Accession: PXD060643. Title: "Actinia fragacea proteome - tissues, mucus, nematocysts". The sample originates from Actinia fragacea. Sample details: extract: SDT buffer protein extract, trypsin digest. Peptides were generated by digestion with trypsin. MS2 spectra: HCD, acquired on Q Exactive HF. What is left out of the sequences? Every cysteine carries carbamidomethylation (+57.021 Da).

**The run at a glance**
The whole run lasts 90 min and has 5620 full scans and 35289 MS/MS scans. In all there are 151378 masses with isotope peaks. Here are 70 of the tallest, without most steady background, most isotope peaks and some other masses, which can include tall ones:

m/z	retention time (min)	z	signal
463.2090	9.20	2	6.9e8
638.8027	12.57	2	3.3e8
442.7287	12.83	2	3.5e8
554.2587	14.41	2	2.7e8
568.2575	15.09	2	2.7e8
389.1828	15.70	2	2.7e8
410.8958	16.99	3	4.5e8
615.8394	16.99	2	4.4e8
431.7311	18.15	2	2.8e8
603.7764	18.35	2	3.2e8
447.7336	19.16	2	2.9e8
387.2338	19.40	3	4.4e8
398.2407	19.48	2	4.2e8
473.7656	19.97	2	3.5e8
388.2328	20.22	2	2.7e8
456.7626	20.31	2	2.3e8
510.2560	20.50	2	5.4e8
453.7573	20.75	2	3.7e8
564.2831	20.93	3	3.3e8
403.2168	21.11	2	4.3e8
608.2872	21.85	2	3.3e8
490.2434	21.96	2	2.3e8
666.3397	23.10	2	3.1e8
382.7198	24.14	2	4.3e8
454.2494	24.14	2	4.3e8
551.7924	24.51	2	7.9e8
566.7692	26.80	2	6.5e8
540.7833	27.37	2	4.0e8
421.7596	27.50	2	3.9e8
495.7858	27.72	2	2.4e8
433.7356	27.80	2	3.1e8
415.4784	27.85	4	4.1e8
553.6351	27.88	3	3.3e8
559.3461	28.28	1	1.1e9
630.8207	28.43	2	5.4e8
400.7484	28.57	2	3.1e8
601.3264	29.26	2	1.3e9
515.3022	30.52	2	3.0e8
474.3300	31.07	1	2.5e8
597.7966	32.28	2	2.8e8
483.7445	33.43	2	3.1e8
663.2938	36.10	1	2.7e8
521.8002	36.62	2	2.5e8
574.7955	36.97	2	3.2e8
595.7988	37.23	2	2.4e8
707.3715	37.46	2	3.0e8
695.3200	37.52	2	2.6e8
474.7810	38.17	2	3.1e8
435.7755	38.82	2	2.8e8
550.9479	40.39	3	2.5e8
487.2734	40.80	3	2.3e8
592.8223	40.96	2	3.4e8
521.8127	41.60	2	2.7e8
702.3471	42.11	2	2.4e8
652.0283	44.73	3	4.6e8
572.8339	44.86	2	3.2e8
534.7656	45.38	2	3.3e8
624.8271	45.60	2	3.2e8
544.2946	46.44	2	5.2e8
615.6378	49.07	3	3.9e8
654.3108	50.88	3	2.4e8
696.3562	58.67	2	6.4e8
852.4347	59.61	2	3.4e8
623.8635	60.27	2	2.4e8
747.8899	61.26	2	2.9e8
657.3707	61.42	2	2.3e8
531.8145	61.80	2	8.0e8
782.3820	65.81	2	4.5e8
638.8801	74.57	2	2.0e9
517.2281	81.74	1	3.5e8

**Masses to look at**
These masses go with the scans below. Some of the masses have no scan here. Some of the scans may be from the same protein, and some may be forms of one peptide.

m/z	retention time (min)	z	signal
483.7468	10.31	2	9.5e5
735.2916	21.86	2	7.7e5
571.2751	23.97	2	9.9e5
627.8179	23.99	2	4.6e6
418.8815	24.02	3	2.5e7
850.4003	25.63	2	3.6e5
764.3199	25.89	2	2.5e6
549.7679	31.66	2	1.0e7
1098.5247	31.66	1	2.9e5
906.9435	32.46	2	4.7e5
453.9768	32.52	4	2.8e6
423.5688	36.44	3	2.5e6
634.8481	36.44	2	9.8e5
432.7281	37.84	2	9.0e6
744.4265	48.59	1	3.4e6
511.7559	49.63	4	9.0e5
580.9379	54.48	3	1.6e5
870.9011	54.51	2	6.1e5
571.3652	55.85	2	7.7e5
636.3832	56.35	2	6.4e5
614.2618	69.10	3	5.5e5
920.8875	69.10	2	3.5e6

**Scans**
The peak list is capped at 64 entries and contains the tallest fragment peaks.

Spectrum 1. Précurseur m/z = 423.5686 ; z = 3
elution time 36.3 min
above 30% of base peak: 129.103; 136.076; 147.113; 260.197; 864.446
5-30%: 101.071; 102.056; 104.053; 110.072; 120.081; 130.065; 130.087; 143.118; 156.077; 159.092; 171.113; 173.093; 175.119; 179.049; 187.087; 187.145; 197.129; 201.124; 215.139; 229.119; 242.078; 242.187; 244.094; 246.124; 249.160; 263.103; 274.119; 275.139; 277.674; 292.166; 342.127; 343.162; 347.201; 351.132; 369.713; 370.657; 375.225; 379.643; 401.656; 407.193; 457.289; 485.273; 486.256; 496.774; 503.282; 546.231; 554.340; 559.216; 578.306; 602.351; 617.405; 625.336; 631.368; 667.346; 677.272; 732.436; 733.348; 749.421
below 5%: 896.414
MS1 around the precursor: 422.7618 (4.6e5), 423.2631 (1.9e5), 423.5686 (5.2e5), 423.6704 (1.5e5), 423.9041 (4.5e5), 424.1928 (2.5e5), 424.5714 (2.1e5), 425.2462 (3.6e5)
Candidate sequences: {"IYKDFVQDLK": "very high"}
From: Uncharacterized protein LOC116299663 (LOC116299663, A0A6P8IDF9, Actinia tenebrosa)
Peak annotations: immonium Q at 101.071, immonium F at 120.081, y1-H2O at 129.103, y1-NH3 at 130.087, immonium Y at 136.076, y1 at 147.113, y2-H2O at 242.187, a2 at 249.160, y2 at 260.197, internal VQD at 343.162, y3 at 375.225, internal YKD at 407.193, y4-H2O at 485.273, y4-NH3 at 486.256, y8++ at 496.774, y4 at 503.282, y9++ at 578.306, y5 at 602.351, b5 at 667.346, y6 at 749.421, y7 at 864.446

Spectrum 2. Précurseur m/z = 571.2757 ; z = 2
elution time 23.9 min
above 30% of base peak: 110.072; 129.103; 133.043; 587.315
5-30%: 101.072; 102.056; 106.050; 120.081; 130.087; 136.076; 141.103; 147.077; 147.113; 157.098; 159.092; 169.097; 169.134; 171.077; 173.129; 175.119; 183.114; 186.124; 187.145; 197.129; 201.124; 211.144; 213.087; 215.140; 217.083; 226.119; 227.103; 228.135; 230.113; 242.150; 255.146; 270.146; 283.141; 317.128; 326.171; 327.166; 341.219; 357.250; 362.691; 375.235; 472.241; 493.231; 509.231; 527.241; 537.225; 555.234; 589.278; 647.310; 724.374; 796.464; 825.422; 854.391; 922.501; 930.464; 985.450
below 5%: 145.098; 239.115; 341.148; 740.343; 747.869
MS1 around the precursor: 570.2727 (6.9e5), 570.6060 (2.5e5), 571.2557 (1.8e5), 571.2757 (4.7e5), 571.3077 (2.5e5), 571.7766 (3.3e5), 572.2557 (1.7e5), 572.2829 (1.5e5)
Candidate sequences: {"GVCTHPDLSR": "very high"}
From: Uncharacterized protein LOC116299663 (LOC116299663, A0A6P8IDF9, Actinia tenebrosa)
Peak annotations: immonium H at 110.072, a2 at 129.103, immonium C(cam) at 133.043, b2 at 157.098, internal LS-CO at 173.129, y1 at 175.119, internal LS-H2O at 183.114, internal LS at 201.124, internal PD at 213.087, internal TH at 239.115, b3 at 317.128, internal PDL at 326.171, y6++ at 362.691, y3 at 375.235, y8++ at 493.231, a5 at 527.241, b5-H2O at 537.225, b5 at 555.234, y5 at 587.315, y6 at 724.374, y7 at 825.422, y8 at 985.450

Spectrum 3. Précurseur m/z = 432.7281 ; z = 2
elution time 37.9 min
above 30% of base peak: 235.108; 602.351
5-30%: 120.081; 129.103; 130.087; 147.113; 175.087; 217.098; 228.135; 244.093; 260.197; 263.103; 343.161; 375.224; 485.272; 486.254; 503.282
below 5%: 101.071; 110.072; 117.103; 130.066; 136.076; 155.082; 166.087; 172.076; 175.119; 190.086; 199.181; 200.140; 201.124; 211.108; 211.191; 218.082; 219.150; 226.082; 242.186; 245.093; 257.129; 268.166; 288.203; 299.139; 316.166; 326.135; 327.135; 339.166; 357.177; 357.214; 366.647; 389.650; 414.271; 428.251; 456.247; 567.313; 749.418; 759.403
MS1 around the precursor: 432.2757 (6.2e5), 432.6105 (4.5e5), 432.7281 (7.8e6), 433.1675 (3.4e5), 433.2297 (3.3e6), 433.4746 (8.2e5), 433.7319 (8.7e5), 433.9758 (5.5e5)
Relative to scan 1, this peptide measures about 404.24 Da lighter. Recurring here: that scan's y1, y2, y3, y4, y5 and y6. Moved by the same mass: that scan's b5 to 263.103 (b2 here).
Candidate sequences: {"DFVQDLK": "very high"}
From: Uncharacterized protein LOC116299663 (LOC116299663, A0A6P8IDF9, Actinia tenebrosa)
Peak annotations: immonium Q at 101.071, immonium F at 120.081, y1-H2O at 129.103, y1-NH3 at 130.087, y1 at 147.113, internal VQ-CO at 200.140, internal VQ at 228.135, a2 at 235.108, y2-H2O at 242.186, internal QD at 244.093, b2-H2O at 245.093, y2 at 260.197, b2 at 263.103, internal VQD at 343.161, internal QDL at 357.177, y3-H2O at 357.214, y3 at 375.224, internal VQDL at 456.247, y4-H2O at 485.272, y4-NH3 at 486.254, y4 at 503.282, y5 at 602.351, y6 at 749.418

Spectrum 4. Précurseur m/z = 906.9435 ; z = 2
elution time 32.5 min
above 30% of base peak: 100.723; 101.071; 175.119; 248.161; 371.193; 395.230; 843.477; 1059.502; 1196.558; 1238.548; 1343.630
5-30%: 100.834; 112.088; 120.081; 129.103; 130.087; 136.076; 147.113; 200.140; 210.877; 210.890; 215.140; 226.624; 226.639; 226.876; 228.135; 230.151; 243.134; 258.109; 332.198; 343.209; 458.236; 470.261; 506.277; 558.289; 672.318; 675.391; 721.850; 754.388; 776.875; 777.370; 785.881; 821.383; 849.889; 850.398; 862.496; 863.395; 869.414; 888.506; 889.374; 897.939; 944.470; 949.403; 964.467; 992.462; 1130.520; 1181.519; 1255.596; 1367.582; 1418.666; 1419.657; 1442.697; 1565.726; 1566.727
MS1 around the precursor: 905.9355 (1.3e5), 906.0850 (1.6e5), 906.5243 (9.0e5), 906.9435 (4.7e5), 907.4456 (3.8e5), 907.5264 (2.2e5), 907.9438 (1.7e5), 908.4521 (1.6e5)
Candidate sequences: {"LEQVFHDKEEYFTK": "very high"}
From: a variant or close relative of Uncharacterized protein LOC116299663 (LOC116299663, A0A6P8IDF9, Actinia tenebrosa)
Peak annotations: immonium Q at 101.071, immonium F at 120.081, y1-H2O at 129.103, y1-NH3 at 130.087, immonium Y at 136.076, y1 at 147.113, internal QV-CO at 200.140, a2 at 215.140, internal QV at 228.135, y2-H2O at 230.151, b2 at 243.134, y2 at 248.161, internal EQ at 258.109, b3 at 371.193, y3 at 395.230, b4 at 470.261, y4 at 558.289, y10++ at 672.318, y11++ at 721.850, b6 at 754.388, y12-H2O++ at 776.875, y12-NH3++ at 777.370, y12++ at 785.881, y13++ at 850.398, b7 at 869.414, parent-H2O++ at 897.939, y7 at 944.470, y8 at 1059.502, y9 at 1196.558, b10 at 1255.596, y10 at 1343.630, b11 at 1418.666, y11 at 1442.697, b12 at 1565.726, b12 M+1 at 1566.727

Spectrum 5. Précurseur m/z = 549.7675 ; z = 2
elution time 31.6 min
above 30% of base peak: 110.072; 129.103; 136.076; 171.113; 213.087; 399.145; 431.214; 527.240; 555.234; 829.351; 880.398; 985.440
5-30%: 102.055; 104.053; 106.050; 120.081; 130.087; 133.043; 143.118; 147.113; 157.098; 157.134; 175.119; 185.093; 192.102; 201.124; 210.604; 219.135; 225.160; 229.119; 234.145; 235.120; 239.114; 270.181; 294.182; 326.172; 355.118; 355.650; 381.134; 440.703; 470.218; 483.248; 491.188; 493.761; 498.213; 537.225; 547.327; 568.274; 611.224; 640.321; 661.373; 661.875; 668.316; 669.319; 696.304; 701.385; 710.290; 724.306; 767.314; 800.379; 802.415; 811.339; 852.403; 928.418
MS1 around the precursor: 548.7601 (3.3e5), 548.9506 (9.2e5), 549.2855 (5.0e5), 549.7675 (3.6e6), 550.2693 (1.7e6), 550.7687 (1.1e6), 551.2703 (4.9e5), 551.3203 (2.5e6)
Candidate sequences: {"LGVCTHPDLS": "very high"}
From: Uncharacterized protein LOC116299663 (LOC116299663, A0A6P8IDF9, Actinia tenebrosa)
Peak annotations: y1 at 106.050, immonium H at 110.072, immonium C(cam) at 133.043, a2 at 143.118, b2 at 171.113, y2-H2O at 201.124, y2 at 219.135, b3 at 270.181, internal PDL at 326.172, internal CTH-H2O at 381.134, internal CTH at 399.145, y4 at 431.214, b8++ at 440.703, internal VCTH at 498.213, y5 at 568.274, a6 at 640.321, b6 at 668.316, y6 at 669.319, y7-H2O at 811.339, y7 at 829.351, a8 at 852.403, b8 at 880.398, y8 at 928.418, y9 at 985.440

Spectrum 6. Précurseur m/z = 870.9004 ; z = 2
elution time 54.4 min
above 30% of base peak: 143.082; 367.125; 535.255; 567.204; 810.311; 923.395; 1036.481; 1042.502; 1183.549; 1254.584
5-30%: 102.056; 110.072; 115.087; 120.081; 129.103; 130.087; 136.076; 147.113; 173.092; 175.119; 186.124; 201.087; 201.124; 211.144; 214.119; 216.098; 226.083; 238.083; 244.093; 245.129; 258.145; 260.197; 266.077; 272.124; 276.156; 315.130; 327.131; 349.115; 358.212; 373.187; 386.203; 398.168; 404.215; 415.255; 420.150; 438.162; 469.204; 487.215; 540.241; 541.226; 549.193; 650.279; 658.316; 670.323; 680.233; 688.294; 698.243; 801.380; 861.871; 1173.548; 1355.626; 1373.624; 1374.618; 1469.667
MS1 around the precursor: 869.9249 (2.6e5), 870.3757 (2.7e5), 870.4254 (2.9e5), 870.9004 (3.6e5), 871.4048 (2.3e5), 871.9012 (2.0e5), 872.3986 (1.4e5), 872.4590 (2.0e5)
Candidate sequences: {"AAENTAFLLCDMQEK": "very high"}
From: Isochorismatase domain-containing protein 1-like (LOC116298467, A0A6P8I4K3, Actinia tenebrosa)
Peak annotations: immonium E at 102.056, a2 at 115.087, immonium F at 120.081, y1-H2O at 129.103, y1-NH3 at 130.087, b2 at 143.082, y1 at 147.113, internal TA at 173.092, internal AE at 201.087, internal NT at 216.098, internal EN-H2O at 226.083, internal EN at 244.093, y2-H2O at 258.145, b3 at 272.124, y2 at 276.156, internal AEN at 315.130, y3-H2O at 386.203, y3 at 404.215, b5-H2O at 469.204, b5 at 487.215, y4 at 535.255, b6-H2O at 540.241, b6-NH3 at 541.226, y5 at 650.279, b7-NH3 at 688.294, b8-NH3 at 801.380, y6 at 810.311, y7 at 923.395, y8 at 1036.481, y9 at 1183.549, y10 at 1254.584, y11 at 1355.626, y12 at 1469.667

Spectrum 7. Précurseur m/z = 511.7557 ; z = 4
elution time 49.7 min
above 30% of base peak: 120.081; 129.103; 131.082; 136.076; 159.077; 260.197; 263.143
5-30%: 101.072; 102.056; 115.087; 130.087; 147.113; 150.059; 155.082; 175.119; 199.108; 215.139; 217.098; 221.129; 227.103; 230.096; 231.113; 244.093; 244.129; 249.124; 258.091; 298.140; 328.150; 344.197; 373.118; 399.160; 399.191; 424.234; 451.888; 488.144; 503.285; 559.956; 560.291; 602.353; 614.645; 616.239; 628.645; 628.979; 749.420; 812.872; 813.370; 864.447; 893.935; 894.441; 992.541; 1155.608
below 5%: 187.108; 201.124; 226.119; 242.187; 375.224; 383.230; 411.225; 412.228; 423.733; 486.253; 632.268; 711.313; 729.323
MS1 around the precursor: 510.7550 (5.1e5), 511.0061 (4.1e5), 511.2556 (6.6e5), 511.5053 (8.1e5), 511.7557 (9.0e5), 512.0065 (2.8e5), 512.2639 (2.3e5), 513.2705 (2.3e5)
Candidate sequences: {"SAPCDDKIYKDFVQDLK at M+2": "very high"}
From: Uncharacterized protein LOC116299663 (LOC116299663, A0A6P8IDF9, Actinia tenebrosa)
Peak annotations: immonium Q at 101.072, immonium F at 120.081, y1-H2O at 129.103, y1-NH3 at 130.087, a2 at 131.082, immonium Y at 136.076, y1 at 147.113, b2 at 159.077, internal PC-CO at 230.096, y2-H2O at 242.187, internal QD at 244.093, internal DK at 244.129, internal PC at 258.091, y2 at 260.197, internal PCD at 373.118, y3 at 375.224, y4-NH3 at 486.253, internal PCDD at 488.144, y4 at 503.285, y5 at 602.353, internal PCDDK at 616.239, y15+++ at 628.645, y15+++ M+1 at 628.979, internal PCDDKI at 729.323, y6 at 749.420, y7 at 864.447, y14++ at 893.935, y14++ M+1 at 894.441, y8 at 992.541, y9 at 1155.608

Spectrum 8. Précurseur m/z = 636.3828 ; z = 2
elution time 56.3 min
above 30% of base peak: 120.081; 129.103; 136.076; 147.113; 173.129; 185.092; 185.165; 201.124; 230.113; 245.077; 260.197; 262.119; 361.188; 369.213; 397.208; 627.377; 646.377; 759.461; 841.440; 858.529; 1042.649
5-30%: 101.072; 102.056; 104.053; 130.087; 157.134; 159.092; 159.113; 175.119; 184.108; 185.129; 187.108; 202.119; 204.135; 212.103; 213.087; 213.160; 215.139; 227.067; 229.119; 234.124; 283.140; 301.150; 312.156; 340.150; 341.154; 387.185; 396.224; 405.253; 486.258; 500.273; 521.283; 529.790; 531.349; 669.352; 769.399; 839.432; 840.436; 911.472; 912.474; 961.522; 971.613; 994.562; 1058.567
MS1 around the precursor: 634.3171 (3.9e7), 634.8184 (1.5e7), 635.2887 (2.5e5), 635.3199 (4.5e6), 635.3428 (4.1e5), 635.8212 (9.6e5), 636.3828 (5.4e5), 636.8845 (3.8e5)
Candidate sequences: {"QTALVLDSAILK": "very high"}
From: Uncharacterized protein LOC116297563 (LOC116297563, A0A6P8HZ64, Actinia tenebrosa)
Peak annotations: a1 at 101.072, y1-H2O at 129.103, y1-NH3 at 130.087, y1 at 147.113, a2 at 202.119, b2-H2O at 212.103, b2-NH3 at 213.087, b2 at 230.113, y2 at 260.197, b3-H2O at 283.140, b3 at 301.150, internal LDSA at 387.185, b4-H2O at 396.224, b4-NH3 at 397.208, y5 at 531.349, parent-H2O++ at 627.377, y6 at 646.377, y7 at 759.461, y8 at 858.529, y9 at 971.613, b10-H2O at 994.562, y10 at 1042.649

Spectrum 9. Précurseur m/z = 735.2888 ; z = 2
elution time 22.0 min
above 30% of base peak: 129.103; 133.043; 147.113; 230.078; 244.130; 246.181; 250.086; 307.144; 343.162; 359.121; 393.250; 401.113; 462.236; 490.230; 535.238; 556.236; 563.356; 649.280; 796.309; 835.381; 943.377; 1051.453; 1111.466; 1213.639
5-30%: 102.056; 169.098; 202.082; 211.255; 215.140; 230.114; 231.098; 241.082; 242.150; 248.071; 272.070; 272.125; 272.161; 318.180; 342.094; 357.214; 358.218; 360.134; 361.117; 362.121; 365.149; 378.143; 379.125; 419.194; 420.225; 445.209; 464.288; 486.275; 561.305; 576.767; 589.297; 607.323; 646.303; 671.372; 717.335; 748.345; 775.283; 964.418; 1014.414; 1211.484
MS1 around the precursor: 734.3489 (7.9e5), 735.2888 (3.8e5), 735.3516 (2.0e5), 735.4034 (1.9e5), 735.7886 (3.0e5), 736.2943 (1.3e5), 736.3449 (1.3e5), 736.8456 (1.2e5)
Candidate sequences: {"EECSESVNPMCK": "very high"}
From: Uncharacterized protein LOC116300916 (LOC116300916, A0A6P8IGB3, Actinia tenebrosa)
Peak annotations: a1 at 102.056, y1-H2O at 129.103, immonium C(cam) at 133.043, y1 at 147.113, a2 at 231.098, b2-H2O at 241.082, y2 at 307.144, b3-H2O at 401.113, y4 at 535.238, y5 at 649.280, y6 at 748.345, y7 at 835.381, y8 at 964.418, y9 at 1051.453, y10 at 1211.484

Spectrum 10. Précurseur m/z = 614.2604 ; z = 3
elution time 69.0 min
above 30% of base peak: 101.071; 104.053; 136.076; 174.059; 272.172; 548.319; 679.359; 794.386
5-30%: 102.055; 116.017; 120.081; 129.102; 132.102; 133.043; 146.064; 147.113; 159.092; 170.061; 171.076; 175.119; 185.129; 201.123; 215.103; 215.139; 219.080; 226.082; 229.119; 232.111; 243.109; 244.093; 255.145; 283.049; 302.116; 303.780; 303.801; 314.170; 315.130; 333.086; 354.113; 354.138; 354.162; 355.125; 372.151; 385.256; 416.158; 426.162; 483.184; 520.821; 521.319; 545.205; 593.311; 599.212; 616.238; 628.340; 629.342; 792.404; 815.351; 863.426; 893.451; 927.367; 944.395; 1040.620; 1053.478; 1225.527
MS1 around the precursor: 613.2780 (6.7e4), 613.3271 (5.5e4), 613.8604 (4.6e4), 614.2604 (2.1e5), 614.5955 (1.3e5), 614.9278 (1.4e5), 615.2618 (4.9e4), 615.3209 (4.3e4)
Candidate sequences: {"[+42.0106]-MQNEAGDCVDMYIPR": "very high"}
From: 40S ribosomal protein S21 (LOC116293629, A0A6P8HPF4, Actinia tenebrosa)
Peak annotations: immonium Q at 101.071, immonium E at 102.055, immonium M at 104.053, immonium C(cam) at 133.043, immonium Y at 136.076, a1 at 146.064, b1 at 174.059, y1 at 175.119, internal VD at 215.103, internal NE-H2O at 226.082, internal QN at 243.109, internal NE at 244.093, y2-NH3 at 255.145, y2 at 272.172, b2 at 302.116, internal NEA at 315.130, internal GDC at 333.086, internal QNE-H2O at 354.138, internal QNE at 372.151, y3 at 385.256, b3 at 416.158, b4 at 545.205, y4 at 548.319, b5-NH3 at 599.212, b5 at 616.238, y5 at 679.359, y6 at 794.386, y7 at 893.451, y8 at 1053.478, y10 at 1225.527

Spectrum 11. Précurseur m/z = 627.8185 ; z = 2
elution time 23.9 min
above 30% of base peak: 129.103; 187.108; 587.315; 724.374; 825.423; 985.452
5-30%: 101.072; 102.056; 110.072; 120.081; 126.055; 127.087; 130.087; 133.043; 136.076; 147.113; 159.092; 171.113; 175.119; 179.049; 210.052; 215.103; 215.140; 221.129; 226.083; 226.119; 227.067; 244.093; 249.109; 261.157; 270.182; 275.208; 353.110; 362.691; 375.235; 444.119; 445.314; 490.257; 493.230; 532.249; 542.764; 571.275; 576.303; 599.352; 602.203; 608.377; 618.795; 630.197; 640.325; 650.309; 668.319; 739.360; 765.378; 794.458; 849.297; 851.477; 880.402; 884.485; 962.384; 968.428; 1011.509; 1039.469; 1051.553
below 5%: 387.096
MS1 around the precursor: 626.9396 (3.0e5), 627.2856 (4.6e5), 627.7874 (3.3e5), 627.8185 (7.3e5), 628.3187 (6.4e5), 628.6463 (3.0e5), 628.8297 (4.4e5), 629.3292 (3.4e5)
Compared with scan 2, this peptide measures about 113.09 Da heavier. The two peak together, so the shorter may have broken off the longer in the ion source. Shared peaks include that scan's y1, y3, y5, y6, y6++, y7, y8 and y8++. Moved by the same mass: that scan's b2 to 270.182 (b3 here), b5 to 668.319 (b6 here).
Candidate sequences: {"LGVCTHPDLSR": "very high"}
From: Uncharacterized protein LOC116299663 (LOC116299663, A0A6P8IDF9, Actinia tenebrosa)
Peak annotations: immonium H at 110.072, immonium C(cam) at 133.043, b2 at 171.113, y1 at 175.119, b3 at 270.182, y6++ at 362.691, y3 at 375.235, y8++ at 493.230, y9++ at 542.764, y10++ at 571.275, y5 at 587.315, a6 at 640.325, b6-H2O at 650.309, b6 at 668.319, y6 at 724.374, b7 at 765.378, y7 at 825.423, b8 at 880.402, y8-NH3 at 968.428, y8 at 985.452

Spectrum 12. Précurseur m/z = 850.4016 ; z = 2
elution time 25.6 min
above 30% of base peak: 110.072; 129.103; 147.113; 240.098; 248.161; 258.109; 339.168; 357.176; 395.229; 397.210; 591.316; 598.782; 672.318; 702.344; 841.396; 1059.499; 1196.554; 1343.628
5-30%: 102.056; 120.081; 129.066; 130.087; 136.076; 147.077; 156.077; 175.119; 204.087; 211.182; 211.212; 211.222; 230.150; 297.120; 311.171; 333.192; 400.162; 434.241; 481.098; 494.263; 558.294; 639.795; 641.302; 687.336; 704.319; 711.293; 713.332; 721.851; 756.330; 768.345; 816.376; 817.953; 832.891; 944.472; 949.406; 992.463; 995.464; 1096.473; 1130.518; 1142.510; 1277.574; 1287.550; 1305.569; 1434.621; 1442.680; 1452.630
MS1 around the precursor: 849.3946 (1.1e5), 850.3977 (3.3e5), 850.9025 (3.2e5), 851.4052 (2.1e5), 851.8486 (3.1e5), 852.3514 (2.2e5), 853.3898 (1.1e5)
Compared with scan 4, this peptide measures about 113.08 Da lighter. Shared peaks include that scan's y4, y7, y8, y9, y10, y10++, y11 and y11++. Moved by the same mass: that scan's b3 to 258.109 (b2 here), b4 to 357.176 (b3 here), b6 to 641.302 (b5 here), b7 to 756.330 (b6 here), b10 to 1142.510 (b9 here).
Candidate sequences: {"EQVFHDKEEYFTK": "very high"}
From: a variant or close relative of Uncharacterized protein LOC116299663 (LOC116299663, A0A6P8IDF9, Actinia tenebrosa)
Peak annotations: a1 at 102.056, immonium H at 110.072, immonium F at 120.081, y1-H2O at 129.103, y1-NH3 at 130.087, immonium Y at 136.076, y1 at 147.113, y2-H2O at 230.150, b2-H2O at 240.098, y2 at 248.161, b2 at 258.109, b3-H2O at 339.168, b3 at 357.176, y3 at 395.229, internal FHD at 400.162, y4 at 558.294, y9++ at 598.782, b5 at 641.302, y10++ at 672.318, y5 at 687.336, y11-NH3++ at 713.332, y11++ at 721.851, b6 at 756.330, b12-H2O++ at 768.345, y6 at 816.376, parent-H2O++ at 841.396, y7 at 944.472, b8-H2O at 995.464, y8 at 1059.499, b9 at 1142.510, y9 at 1196.554, a10 at 1277.574, b10-H2O at 1287.550, b10 at 1305.569, y10 at 1343.628, b11-H2O at 1434.621, y11 at 1442.680, b11 at 1452.630

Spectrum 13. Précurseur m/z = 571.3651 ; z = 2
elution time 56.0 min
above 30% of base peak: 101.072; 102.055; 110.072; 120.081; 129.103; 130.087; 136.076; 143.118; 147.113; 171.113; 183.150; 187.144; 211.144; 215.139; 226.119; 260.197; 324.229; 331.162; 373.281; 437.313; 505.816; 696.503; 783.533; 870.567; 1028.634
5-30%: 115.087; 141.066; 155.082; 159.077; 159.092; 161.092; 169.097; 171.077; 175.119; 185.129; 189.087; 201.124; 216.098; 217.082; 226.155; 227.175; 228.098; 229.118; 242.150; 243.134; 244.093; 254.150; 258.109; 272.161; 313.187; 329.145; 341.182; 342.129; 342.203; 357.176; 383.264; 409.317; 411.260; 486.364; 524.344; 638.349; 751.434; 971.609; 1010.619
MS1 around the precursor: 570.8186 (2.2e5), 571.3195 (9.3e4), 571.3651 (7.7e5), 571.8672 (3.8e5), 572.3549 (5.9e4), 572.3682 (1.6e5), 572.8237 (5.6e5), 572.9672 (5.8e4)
Candidate sequences: {"LGTSSPLLLIK": "very high"}
From: Uncharacterized protein LOC116297563 (LOC116297563, A0A6P8HZ64, Actinia tenebrosa)
Peak annotations: y1-H2O at 129.103, y1-NH3 at 130.087, internal GT-H2O at 141.066, a2 at 143.118, y1 at 147.113, internal GT at 159.077, internal TS-CO at 161.092, internal TS-H2O at 171.077, b2 at 171.113, internal PL-CO at 183.150, internal TS at 189.087, internal PL at 211.144, internal LL at 227.175, b3-H2O at 254.150, y2 at 260.197, b3 at 272.161, internal PLL at 324.229, b4-H2O at 341.182, y3 at 373.281, y7-H2O++ at 383.264, internal SPLL at 411.260, internal PLLL at 437.313, y4 at 486.364, y10-H2O++ at 505.816, b7-H2O at 638.349, y6 at 696.503, b8-H2O at 751.434, y7 at 783.533, y8 at 870.567, y9 at 971.609, y10-H2O at 1010.619, y10 at 1028.634

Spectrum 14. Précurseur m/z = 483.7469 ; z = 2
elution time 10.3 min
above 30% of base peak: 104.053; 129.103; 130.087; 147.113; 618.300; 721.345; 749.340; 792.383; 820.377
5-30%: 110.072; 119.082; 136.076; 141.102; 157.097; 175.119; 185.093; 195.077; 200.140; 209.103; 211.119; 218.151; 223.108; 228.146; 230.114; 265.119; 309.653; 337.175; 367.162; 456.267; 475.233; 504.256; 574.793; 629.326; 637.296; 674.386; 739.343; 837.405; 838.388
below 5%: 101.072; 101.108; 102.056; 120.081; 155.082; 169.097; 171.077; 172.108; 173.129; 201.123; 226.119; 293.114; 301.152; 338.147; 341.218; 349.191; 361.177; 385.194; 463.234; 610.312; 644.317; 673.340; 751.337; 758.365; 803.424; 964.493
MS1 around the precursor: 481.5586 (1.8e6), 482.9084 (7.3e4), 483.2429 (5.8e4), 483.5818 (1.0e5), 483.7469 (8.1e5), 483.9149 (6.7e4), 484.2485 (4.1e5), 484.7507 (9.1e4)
Candidate sequences: {"ARFENMAK": "very high"}
From: Src substrate cortactin-like (LOC116293864, A0A6P8HNF6, Actinia tenebrosa)
Peak annotations: immonium K at 101.108, immonium E at 102.056, immonium M at 104.053, immonium F at 120.081, y1-H2O at 129.103, y1-NH3 at 130.087, y1 at 147.113, y2-H2O at 200.140, y2-NH3 at 201.123, b2-NH3 at 211.119, y2 at 218.151, b2 at 228.146, b5++ at 309.653, y3 at 349.191, y4 at 463.234, parent-NH3++ at 475.233, b4 at 504.256, b5 at 618.300, a6 at 721.345, y6 at 739.343, b6 at 749.340, a7 at 792.383, b7 at 820.377

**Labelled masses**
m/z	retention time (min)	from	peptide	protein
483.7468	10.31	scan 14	ARFENMAK	Src substrate cortactin-like (A0A6P8HNF6)
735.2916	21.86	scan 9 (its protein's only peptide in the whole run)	EECSESVNPMCK	Uncharacterized protein LOC116300916 (A0A6P8IGB3) (rests on one peptide)
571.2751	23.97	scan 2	GVCTHPDLSR	Uncharacterized protein LOC116299663 (A0A6P8IDF9)
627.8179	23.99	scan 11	LGVCTHPDLSR	Uncharacterized protein LOC116299663 (A0A6P8IDF9)
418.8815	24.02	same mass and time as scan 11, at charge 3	LGVCTHPDLSR	Uncharacterized protein LOC116299663 (A0A6P8IDF9)
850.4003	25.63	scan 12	EQVFHDKEEYFTK	a variant or close relative of Uncharacterized protein LOC116299663 (A0A6P8IDF9)
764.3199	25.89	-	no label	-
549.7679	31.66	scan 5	LGVCTHPDLS	Uncharacterized protein LOC116299663 (A0A6P8IDF9)
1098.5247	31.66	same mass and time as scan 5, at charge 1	LGVCTHPDLS	Uncharacterized protein LOC116299663 (A0A6P8IDF9)
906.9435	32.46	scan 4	LEQVFHDKEEYFTK	a variant or close relative of Uncharacterized protein LOC116299663 (A0A6P8IDF9)
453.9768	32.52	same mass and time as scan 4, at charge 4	LEQVFHDKEEYFTK	a variant or close relative of Uncharacterized protein LOC116299663 (A0A6P8IDF9)
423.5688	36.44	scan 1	IYKDFVQDLK	Uncharacterized protein LOC116299663 (A0A6P8IDF9)
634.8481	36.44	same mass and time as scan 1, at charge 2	IYKDFVQDLK	Uncharacterized protein LOC116299663 (A0A6P8IDF9)
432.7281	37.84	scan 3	DFVQDLK	Uncharacterized protein LOC116299663 (A0A6P8IDF9)
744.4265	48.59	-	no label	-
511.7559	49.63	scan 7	SAPCDDKIYKDFVQDLK at M+2	Uncharacterized protein LOC116299663 (A0A6P8IDF9)
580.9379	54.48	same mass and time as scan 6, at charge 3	AAENTAFLLCDMQEK	Isochorismatase domain-containing protein 1-like (A0A6P8I4K3)
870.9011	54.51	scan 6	AAENTAFLLCDMQEK	Isochorismatase domain-containing protein 1-like (A0A6P8I4K3)
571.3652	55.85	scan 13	LGTSSPLLLIK	Uncharacterized protein LOC116297563 (A0A6P8HZ64)
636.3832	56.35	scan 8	QTALVLDSAILK	Uncharacterized protein LOC116297563 (A0A6P8HZ64)
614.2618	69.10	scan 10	[+42.0106]-MQNEAGDCVDMYIPR	40S ribosomal protein S21 (A0A6P8HPF4)
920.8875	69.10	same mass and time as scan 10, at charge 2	[+42.0106]-MQNEAGDCVDMYIPR	40S ribosomal protein S21 (A0A6P8HPF4)

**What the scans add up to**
- Scans 1, 2, 3, 4, 5, 7, 11 and 12: 8 peptides of Uncharacterized protein LOC116299663 (LOC116299663, A0A6P8IDF9, Actinia tenebrosa) or of its close relatives.
- Scans 8 and 13: 2 peptides of Uncharacterized protein LOC116297563 (LOC116297563, A0A6P8HZ64, Actinia tenebrosa). These scans cover residues 504-515 and 716-726 of its 1257 residues.